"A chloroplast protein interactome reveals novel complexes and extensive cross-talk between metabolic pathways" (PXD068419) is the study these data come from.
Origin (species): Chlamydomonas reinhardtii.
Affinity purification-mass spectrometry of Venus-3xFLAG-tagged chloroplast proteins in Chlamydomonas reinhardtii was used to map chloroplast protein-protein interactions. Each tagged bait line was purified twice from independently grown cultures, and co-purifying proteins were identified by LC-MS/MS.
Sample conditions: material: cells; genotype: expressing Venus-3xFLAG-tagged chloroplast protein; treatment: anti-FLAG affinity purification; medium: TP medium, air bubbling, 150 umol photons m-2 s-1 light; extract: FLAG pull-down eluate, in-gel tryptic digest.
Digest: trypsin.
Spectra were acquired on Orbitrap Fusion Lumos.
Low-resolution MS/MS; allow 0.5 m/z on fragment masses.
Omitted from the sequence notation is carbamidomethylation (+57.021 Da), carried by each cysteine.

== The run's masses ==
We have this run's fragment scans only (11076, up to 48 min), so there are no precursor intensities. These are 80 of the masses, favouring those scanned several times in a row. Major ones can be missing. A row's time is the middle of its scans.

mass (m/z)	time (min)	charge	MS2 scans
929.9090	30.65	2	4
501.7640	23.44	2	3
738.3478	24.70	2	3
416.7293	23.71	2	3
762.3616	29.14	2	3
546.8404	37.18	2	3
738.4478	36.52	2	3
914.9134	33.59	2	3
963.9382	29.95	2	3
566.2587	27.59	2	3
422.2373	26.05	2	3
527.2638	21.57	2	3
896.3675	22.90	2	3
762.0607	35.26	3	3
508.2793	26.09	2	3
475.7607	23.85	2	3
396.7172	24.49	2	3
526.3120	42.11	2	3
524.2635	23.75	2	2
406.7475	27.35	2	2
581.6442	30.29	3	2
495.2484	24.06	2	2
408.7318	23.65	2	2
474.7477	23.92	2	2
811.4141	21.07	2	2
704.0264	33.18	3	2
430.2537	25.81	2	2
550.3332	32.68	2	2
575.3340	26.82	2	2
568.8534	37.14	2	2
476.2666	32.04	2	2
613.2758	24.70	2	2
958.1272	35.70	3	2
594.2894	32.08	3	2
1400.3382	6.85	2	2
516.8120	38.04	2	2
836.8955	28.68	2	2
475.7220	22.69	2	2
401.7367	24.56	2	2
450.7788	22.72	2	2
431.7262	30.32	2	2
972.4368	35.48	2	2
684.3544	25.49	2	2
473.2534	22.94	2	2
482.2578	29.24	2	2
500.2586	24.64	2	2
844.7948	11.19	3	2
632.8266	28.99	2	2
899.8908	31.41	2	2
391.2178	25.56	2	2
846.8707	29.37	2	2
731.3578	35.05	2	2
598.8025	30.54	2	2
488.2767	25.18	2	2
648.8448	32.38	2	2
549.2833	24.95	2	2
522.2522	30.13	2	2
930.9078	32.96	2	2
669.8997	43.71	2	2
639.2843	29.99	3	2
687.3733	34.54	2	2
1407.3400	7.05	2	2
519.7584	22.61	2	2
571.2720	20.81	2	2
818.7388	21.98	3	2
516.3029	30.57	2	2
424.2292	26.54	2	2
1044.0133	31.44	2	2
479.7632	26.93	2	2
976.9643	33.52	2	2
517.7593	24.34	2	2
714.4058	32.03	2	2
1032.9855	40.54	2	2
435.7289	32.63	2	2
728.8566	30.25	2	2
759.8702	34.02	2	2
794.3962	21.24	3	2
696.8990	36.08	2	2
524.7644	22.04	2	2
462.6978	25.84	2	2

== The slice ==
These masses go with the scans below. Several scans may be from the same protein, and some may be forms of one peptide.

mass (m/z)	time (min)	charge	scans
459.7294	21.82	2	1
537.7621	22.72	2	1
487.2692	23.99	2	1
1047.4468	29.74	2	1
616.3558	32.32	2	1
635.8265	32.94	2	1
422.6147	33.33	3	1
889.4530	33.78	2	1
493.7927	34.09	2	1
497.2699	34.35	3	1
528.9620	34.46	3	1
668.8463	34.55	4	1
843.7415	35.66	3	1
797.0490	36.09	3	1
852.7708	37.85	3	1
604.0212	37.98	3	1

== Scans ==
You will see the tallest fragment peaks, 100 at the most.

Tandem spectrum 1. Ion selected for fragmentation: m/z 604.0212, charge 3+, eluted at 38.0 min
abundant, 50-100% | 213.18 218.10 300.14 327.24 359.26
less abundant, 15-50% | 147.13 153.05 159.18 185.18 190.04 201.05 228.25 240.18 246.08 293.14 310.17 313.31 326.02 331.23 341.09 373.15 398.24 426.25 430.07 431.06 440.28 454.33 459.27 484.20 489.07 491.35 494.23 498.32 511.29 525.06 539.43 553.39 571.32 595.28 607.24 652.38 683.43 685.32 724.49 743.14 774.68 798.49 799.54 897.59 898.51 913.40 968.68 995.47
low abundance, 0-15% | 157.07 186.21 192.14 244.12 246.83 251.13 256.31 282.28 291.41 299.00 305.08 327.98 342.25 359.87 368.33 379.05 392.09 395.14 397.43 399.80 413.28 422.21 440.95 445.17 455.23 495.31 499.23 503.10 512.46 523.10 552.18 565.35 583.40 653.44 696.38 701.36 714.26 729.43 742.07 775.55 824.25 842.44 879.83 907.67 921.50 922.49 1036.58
Best hit: GCIVSPDLAVLNLVIVK - 99%
Source protein: 40S ribosomal protein S6 (CHLRE_09g400650v5, A8J1G8)
Interpreted peaks: y1 (147.13) | a2 (190.04) | b2 (218.10) | y2 (246.08) | b3 (331.23) | y3 (359.26) | y4-18 (440.28) | y5-18 (553.39) | y5 (571.32) | y6 (685.32) | y7 (798.49) | y7 M+1 (799.54) | b8 (842.44) | y8 (897.59) | b9 (913.40) | y9 (968.68)

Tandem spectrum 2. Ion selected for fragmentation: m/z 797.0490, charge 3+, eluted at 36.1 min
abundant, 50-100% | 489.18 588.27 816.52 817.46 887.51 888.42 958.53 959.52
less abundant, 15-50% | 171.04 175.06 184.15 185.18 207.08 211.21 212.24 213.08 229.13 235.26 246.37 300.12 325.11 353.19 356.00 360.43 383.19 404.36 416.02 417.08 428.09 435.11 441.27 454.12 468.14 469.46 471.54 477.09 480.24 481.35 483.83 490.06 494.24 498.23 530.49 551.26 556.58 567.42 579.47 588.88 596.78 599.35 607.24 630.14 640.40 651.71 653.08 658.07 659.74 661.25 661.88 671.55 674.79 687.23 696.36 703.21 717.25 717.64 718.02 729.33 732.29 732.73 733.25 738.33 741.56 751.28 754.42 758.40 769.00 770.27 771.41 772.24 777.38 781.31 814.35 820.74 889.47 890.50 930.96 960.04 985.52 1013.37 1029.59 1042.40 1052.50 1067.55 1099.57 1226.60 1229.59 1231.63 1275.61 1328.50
Best hit: AYGDDPLPLATDMAAAVEVEGQR - 99%
Source protein: SAP domain-containing protein (CHLRE_15g635650v5, A0A0M5MUP5)
Interpreted peaks: y1 (175.06) | a2 (207.08) | y4 (489.18) | y4 M+1 (490.06) | y5 (588.27) | y6 (717.25) | b7 (732.29) | y7 (816.52) | y7 M+1 (817.46) | y8 (887.51) | y8 M+1 (888.42) | y9 (958.53) | a10 (985.52) | b10 (1013.37) | y10 (1029.59) | b12 (1229.59) | y12 (1275.61)

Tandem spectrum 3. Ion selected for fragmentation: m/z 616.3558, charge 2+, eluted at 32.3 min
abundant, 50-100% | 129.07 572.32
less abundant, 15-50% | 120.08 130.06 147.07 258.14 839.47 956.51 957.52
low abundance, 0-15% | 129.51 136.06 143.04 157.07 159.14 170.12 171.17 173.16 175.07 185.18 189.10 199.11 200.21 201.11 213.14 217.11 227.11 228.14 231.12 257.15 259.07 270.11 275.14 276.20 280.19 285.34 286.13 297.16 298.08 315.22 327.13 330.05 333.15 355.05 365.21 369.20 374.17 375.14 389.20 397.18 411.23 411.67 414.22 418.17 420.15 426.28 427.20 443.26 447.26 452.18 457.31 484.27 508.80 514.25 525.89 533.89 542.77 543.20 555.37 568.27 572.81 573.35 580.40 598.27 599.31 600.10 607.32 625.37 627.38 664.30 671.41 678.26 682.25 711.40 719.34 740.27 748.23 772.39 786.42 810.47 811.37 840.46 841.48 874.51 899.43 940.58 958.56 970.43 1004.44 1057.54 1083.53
Best hit: FKGLDVPTVQK - 99%
Source protein: Uncharacterized protein (CHLRE_06g272850v5, A8HVP7)
Interpreted peaks: y1-18 (129.07) | y1 (147.07) | y2-18 (257.15) | b2-18 or y2-17 (258.14) | y2 (275.14) | b2 (276.20) | b3-18 (315.22) | b3 (333.15) | y3 (374.17) | a4 (418.17) | y4-18 (457.31) | y5 (572.32) | y6 (671.41) | y7 (786.42) | y8 (899.43) | b9-17 (940.58) | y9 (956.51) | b9 (957.52) | b9 M+1 (958.56) | a10 (1057.54)

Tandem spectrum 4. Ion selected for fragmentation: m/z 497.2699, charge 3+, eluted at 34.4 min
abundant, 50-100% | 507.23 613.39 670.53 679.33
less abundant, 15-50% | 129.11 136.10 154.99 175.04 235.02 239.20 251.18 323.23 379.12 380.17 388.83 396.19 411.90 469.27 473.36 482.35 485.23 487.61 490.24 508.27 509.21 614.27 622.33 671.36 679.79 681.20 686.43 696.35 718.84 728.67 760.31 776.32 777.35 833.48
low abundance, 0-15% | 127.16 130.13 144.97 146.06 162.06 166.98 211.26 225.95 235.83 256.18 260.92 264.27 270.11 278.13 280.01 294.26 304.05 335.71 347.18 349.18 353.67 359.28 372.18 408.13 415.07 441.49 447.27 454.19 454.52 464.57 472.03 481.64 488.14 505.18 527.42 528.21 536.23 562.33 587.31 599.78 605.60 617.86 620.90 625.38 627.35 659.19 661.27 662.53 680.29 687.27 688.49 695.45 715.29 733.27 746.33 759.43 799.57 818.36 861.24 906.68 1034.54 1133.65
Best hit: VRLLMTPGDQGFR - 99%
Source protein: 40S ribosomal protein S6 (CHLRE_09g400650v5, A8J1G8)
Interpreted peaks: y1 (175.04) | b2-17 (239.20) | b2 (256.18) | y3 (379.12) | y7^2 (388.83) | b4 (482.35) | y4-17 (490.24) | y4 (507.23) | y4 M+1 (508.27) | b5 (613.39) | b5 M+1 (614.27) | y11^2 (617.86) | y5 (622.33) | y6 (679.33) | y12^2 (696.35) | y7 (776.32)

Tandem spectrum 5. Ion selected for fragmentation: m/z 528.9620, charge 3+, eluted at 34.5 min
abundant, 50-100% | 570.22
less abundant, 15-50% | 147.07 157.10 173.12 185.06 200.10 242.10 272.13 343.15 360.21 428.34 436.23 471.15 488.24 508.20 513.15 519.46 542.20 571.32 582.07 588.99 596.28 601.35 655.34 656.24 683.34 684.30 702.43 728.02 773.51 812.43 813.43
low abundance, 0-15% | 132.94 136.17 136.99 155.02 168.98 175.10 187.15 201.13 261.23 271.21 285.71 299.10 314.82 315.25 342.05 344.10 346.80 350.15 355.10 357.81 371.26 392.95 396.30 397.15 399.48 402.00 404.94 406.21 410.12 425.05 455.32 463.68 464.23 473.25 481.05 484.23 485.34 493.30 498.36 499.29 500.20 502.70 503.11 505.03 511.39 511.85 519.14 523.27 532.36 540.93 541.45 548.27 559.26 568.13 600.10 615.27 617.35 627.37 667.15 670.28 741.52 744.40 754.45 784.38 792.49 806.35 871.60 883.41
Best hit: ARAEAALEATLQAAAK - 99%
Source protein: SAP domain-containing protein (CHLRE_15g635650v5, A0A0M5MUP5)
Interpreted peaks: y1 (147.07) | a2 or y2-18 (200.10) | b3 (299.10) | y4 (360.21) | y5 (488.24) | b5 (499.29) | b6 (570.22) | b6 M+1 (571.32) | y6 (601.35) | b7 (683.34) | y7 (702.43) | y8 (773.51) | b8 (812.43) | b9 (883.41)

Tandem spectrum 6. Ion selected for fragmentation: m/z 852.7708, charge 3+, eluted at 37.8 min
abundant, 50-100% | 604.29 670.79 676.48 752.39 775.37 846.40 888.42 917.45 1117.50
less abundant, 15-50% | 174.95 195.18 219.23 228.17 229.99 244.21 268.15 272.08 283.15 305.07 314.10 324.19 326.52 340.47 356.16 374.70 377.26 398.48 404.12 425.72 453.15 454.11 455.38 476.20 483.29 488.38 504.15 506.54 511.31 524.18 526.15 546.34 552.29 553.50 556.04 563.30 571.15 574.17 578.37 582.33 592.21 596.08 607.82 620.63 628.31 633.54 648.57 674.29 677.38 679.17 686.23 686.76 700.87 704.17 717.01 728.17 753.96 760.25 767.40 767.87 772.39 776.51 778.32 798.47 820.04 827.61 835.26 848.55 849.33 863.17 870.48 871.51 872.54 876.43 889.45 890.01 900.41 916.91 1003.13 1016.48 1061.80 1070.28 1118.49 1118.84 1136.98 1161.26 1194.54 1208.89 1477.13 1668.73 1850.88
Best hit: ALTPGGEYVPPEEVAEAAVLSVAMR - 90%
Source protein: SAP domain-containing protein (CHLRE_15g635650v5, A0A0M5MUP5)
Interpreted peaks: y1 (174.95) | b3-18 (268.15) | y3 (377.26) | y4 (476.20) | y5 (563.30) | b13^2 (670.79) | y6 (676.48) | y6 M+1 (677.38) | y7 (775.37) | y16^2 (835.26) | y8 (846.40) | b9 (888.42) | b9 M+1 (889.45) | y9-17 (900.41) | y9 (917.45) | y11 (1117.50) | y11 M+1 (1118.49) | y16 (1668.73)

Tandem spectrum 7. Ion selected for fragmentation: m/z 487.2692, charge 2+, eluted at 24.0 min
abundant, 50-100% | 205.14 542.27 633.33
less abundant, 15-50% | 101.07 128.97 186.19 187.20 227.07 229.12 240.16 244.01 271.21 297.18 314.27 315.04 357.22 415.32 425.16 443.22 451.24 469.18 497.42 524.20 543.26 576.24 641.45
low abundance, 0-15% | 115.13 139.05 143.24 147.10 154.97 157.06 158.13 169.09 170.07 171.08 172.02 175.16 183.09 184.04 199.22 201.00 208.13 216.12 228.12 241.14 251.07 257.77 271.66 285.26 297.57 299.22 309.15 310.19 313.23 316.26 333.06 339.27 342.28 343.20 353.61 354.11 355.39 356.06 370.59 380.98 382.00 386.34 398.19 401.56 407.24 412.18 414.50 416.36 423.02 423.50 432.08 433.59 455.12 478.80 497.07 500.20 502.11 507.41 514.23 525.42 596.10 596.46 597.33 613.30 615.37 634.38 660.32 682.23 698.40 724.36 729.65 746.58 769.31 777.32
Best hit: GKGTVVVQDA - 75%
Source protein: Large ribosomal subunit protein eL31 (RPL31, P45841), if the peptide is right
Interpreted peaks: b2-17 (169.09) | b2 (186.19) | y2 (205.14) | b5 (443.22) | b6 (542.27) | b6 M+1 (543.26) | b7 (641.45)

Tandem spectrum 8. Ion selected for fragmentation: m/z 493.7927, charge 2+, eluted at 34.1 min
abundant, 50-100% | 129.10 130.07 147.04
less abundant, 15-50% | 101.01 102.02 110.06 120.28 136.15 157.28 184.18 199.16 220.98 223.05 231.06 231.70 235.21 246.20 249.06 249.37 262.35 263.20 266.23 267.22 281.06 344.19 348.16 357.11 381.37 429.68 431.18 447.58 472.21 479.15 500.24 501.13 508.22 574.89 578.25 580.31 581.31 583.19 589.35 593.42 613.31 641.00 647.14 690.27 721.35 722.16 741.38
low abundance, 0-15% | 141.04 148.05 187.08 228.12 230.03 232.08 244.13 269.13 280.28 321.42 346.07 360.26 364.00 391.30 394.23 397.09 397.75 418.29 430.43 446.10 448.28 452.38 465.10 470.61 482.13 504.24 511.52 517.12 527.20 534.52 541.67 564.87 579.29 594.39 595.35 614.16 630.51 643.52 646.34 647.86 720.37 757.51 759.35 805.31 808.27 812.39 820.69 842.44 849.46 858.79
Best hit: KHQSFIVK - 90%
Source protein: Uncharacterized protein (CHLRE_08g360900v5, A8J493)
Interpreted peaks: a1 (101.01) | imm(H) (110.06) | y1-18 (129.10) | y1 (147.04) | y2-18 (228.12) | y2 (246.20) | b2-17 (249.06) | b2 (266.23) | b3 (394.23) | y5 (593.42) | y6 (721.35) | b6 (741.38)

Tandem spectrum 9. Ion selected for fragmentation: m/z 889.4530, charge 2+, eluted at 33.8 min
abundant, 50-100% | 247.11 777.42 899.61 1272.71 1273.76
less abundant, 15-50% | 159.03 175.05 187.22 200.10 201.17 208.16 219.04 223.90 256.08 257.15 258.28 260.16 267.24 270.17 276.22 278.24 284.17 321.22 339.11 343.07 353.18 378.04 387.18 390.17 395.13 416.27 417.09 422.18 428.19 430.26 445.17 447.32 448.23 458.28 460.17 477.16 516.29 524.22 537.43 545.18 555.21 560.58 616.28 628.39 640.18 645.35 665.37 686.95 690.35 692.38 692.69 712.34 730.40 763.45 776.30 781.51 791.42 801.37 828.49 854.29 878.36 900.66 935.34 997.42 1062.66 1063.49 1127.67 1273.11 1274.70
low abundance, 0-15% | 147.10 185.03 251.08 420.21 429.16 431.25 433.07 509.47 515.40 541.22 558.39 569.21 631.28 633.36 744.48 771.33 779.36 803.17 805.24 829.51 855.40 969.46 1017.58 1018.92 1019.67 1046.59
Best hit: MDMQPIYAVTPATLAR - 99%
Source protein: SAP domain-containing protein (CHLRE_15g635650v5, A0A0M5MUP5)
Interpreted peaks: y1 (175.05) | a2 (219.04) | b2 (247.11) | b3 (378.04) | y4 (460.17) | y6 (628.39) | y8 (828.49) | y8 M+1 (829.51) | y9 (899.61) | y9 M+1 (900.66) | y10 (1062.66) | y10 M+1 (1063.49) | y12 (1272.71)

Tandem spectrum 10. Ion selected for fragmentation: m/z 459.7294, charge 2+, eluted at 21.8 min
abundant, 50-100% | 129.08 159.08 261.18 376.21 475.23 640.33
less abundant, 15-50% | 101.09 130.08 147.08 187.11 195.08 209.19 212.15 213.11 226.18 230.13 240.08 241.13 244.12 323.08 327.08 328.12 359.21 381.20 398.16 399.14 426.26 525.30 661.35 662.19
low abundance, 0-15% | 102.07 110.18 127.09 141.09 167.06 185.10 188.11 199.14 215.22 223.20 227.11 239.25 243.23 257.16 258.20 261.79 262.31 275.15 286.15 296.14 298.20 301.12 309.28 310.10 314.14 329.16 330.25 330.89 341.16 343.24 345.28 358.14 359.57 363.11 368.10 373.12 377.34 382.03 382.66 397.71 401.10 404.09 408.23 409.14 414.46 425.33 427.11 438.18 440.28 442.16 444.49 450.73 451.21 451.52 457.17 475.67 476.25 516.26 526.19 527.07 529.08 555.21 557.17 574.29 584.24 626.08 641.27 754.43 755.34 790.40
Best hit: QESVVDNK - 99%
Source protein: Small ribosomal subunit protein uS3c (rps3, A0A218N8I0)
Interpreted peaks: a1 (101.09) | y1-18 (129.08) | y1 (147.08) | a2 (230.13) | b2-18 (240.08) | b2-17 (241.13) | y2-18 (243.23) | b2 (258.20) | y2 (261.18) | b3-18 (327.08) | b3-17 (328.12) | b3 (345.28) | y3-18 (358.14) | y3 (376.21) | y3 M+1 (377.34) | y4-18 (457.17) | y4 (475.23) | b5-18 (525.30) | y5 (574.29) | b6-18 (640.33) | y6 (661.35) | y6 M+1 (662.19) | b7-18 (754.43) | b7-17 (755.34) | y7 (790.40)

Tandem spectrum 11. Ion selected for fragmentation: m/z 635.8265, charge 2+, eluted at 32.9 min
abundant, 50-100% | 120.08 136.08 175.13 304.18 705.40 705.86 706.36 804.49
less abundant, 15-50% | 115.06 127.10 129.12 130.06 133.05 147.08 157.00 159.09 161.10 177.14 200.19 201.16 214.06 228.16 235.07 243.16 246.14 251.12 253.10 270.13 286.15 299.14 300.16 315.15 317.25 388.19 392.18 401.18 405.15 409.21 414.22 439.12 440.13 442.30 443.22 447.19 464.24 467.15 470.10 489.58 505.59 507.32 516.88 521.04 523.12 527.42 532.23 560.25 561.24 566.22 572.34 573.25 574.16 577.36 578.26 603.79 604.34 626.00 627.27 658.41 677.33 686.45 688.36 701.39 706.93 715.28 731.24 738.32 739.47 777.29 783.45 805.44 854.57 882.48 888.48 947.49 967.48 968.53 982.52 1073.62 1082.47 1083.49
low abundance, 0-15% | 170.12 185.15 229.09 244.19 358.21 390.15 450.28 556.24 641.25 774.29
Best hit: TSDYVQLFAAR - 99%
Source protein: Uncharacterized protein (CHLRE_08g360900v5, A8J493)
Interpreted peaks: imm(F) (120.08) | imm(Y) (136.08) | a2 (161.10) | y1 (175.13) | y2-18 (228.16) | y2 (246.14) | b3-18 (286.15) | b3 (304.18) | y3 (317.25) | y4 (464.24) | b4 (467.15) | b5 (566.22) | y5 (577.36) | b6-17 (677.33) | y6-17 (688.36) | y6 (705.40) | y7 (804.49) | y7 M+1 (805.44) | y8 (967.48) | y8 M+1 (968.53) | y9 (1082.47) | y9 M+1 (1083.49)

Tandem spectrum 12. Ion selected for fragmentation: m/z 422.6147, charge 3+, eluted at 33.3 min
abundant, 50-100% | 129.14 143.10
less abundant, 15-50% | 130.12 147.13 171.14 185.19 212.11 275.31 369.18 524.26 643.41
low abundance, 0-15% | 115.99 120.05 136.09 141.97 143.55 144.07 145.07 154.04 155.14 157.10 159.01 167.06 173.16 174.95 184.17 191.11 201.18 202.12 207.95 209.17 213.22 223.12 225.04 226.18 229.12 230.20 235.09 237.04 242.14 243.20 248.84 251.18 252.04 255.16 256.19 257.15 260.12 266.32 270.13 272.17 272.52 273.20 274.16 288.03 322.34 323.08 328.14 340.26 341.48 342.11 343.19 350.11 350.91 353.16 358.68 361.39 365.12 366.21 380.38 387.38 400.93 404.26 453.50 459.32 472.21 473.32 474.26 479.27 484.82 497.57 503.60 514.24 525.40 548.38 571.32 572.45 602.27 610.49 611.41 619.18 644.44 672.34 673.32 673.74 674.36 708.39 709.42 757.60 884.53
Best hit: AVPNKLAIAIKK - 99%
Source protein: Uncharacterized protein (CHLRE_06g272850v5, A8HVP7)
Interpreted peaks: y1-18 (129.14) | a2 (143.10) | y1 (147.13) | b2 (171.14) | y2-18 (257.15) | y2 (275.31) | b8^2 (404.26) | y4 (459.32) | y5 (572.45) | y6 (643.41)

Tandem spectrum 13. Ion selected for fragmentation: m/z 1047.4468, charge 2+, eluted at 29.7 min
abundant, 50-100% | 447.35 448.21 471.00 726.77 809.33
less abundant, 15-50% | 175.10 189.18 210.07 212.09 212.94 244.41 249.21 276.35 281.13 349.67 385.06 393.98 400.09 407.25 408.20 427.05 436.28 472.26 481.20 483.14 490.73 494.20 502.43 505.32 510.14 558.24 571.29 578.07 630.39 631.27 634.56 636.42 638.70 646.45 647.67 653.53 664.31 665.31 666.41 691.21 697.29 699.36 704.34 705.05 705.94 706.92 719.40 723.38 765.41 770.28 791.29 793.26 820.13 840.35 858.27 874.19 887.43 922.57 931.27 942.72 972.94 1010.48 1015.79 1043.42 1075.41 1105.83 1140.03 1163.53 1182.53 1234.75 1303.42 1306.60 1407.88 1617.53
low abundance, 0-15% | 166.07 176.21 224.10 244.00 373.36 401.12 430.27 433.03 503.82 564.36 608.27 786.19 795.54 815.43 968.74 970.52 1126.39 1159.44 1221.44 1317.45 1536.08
Best hit: no peptide assigned

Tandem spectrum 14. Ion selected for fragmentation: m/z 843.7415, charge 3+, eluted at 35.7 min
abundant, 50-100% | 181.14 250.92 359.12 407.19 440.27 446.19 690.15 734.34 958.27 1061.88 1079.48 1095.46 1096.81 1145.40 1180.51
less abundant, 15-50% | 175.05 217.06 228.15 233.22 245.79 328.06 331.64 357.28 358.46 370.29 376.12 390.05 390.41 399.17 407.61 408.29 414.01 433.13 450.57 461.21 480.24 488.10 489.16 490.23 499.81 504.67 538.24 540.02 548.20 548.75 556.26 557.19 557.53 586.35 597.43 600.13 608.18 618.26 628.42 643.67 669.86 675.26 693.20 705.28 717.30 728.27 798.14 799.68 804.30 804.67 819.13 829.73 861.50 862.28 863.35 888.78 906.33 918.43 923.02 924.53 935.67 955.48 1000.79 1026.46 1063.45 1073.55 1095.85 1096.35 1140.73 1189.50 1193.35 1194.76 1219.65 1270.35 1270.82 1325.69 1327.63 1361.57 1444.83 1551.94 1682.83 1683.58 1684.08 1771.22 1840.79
Best hit: YQDLVVEPFLMVPHGEGGDAEAR - 99%
Source protein: SAP domain-containing protein (CHLRE_15g635650v5, A0A0M5MUP5)
Interpreted peaks: y1 (175.05) | y2-18 (228.15) | y3-18 (357.28) | b3-17 (390.05) | y12^3 (399.17) | b3 (407.19) | y4 (446.19) | y14^3 (480.24) | y10^2 (499.81) | y11^2 (548.20) | y6 (618.26) | y7 (675.26) | y8 (804.30) | y9 (861.50) | b15^2 (863.35) | y17^2 (906.33) | y20^2 (1061.88) | b9-18 (1073.55) | y11 (1095.46) | y12 (1194.76) | y13 (1325.69) | y16 (1682.83)

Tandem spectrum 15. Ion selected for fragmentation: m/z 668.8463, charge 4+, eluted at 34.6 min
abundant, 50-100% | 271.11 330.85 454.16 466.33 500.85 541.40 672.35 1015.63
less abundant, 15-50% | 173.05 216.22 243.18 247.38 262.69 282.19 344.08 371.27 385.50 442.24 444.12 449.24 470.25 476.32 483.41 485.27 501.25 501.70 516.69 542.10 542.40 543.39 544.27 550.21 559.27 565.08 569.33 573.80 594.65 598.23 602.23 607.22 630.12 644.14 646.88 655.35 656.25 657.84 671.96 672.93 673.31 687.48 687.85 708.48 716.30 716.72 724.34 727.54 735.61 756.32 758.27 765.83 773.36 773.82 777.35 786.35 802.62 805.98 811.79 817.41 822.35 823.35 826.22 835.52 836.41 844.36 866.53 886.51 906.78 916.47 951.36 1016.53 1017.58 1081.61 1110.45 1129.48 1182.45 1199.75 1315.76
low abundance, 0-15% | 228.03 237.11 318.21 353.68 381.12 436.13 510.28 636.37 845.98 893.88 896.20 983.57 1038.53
Best hit: VRPLPPPEELLGDGSDGTADDPRIR - 99%
Source protein: SAP domain-containing protein (CHLRE_15g635650v5, A0A0M5MUP5)
Interpreted peaks: y4^2 or y2-17 (271.11) | b5^2 (282.19) | b6^2 (330.85) | b4 (466.33) | y9^2 (500.85) | y4 (541.40) | b10^2 (565.08) | y5 (656.25) | y13^2 (687.85) | y14^2 (716.30) | y15^2 (773.36) | b8 (886.51) | y17^2 (893.88) | b9 (1015.63) | b9 M+1 (1016.53)

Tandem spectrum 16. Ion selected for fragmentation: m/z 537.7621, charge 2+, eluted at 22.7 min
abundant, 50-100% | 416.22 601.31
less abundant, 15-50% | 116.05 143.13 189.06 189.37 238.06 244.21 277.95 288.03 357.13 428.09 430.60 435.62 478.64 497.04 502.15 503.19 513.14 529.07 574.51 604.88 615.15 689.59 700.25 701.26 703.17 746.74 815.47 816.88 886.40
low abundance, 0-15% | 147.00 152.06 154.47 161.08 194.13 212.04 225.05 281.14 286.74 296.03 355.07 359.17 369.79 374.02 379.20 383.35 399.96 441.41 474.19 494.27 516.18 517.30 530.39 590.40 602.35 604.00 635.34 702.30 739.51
Best hit: STADVANPSGR - 99%
Source protein: SAP domain-containing protein (CHLRE_15g635650v5, A0A0M5MUP5)
Interpreted peaks: a2 (161.08) | b2 (189.06) | b4-18 (357.13) | y4 (416.22) | b5 (474.19) | y10^2 (494.27) | y5 (530.39) | y6 (601.31) | y6 M+1 (602.35) | y7 (700.25) | b8-17 (739.51) | y8 (815.47) | y9 (886.40)

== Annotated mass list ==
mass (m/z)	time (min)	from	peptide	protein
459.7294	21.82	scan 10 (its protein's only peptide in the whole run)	QESVVDNK	rps3 (rests on one peptide)
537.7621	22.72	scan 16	STADVANPSGR	SAP domain-containing protein (A0A0M5MUP5)
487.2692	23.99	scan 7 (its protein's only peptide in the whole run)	GKGTVVVQDA (uncertain)	RPL31, if the peptide is right (rests on one peptide)
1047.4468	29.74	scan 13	not assigned	-
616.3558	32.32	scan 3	FKGLDVPTVQK	Uncharacterized protein (A8HVP7)
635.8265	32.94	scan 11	TSDYVQLFAAR	Uncharacterized protein (A8J493)
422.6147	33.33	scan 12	AVPNKLAIAIKK	Uncharacterized protein (A8HVP7)
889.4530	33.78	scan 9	MDMQPIYAVTPATLAR	SAP domain-containing protein (A0A0M5MUP5)
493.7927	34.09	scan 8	KHQSFIVK	Uncharacterized protein (A8J493)
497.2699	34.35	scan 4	VRLLMTPGDQGFR	40S ribosomal protein S6 (A8J1G8)
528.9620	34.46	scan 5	ARAEAALEATLQAAAK	SAP domain-containing protein (A0A0M5MUP5)
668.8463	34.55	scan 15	VRPLPPPEELLGDGSDGTADDPRIR	SAP domain-containing protein (A0A0M5MUP5)
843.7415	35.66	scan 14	YQDLVVEPFLMVPHGEGGDAEAR	SAP domain-containing protein (A0A0M5MUP5)
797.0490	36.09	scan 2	AYGDDPLPLATDMAAAVEVEGQR	SAP domain-containing protein (A0A0M5MUP5)
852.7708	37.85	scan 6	ALTPGGEYVPPEEVAEAAVLSVAMR	SAP domain-containing protein (A0A0M5MUP5)
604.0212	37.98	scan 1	GCIVSPDLAVLNLVIVK	40S ribosomal protein S6 (A8J1G8)

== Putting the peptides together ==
- Scans 1 and 4: 2 peptides of 40S ribosomal protein S6 (CHLRE_09g400650v5, A8J1G8). These scans cover residues 73-85 and 101-117 of its 248 residues.
- Scans 2, 5, 6, 9, 14, 15 and 16: 7 peptides of SAP domain-containing protein (CHLRE_15g635650v5, A0A0M5MUP5). These scans cover residues 362-377, 1332-1356, 1458-1480, 1521-1545, 2046-2068 and 2103-2129 of its 2794 residues.
- Scans 3 and 12: 2 peptides of Uncharacterized protein (CHLRE_06g272850v5, A8HVP7). These scans cover residues 63-73 and 206-217 of its 235 residues.
- Scans 8 and 11: 2 peptides of Uncharacterized protein (CHLRE_08g360900v5, A8J493). These scans cover residues 30-40 and 52-59 of its 145 residues.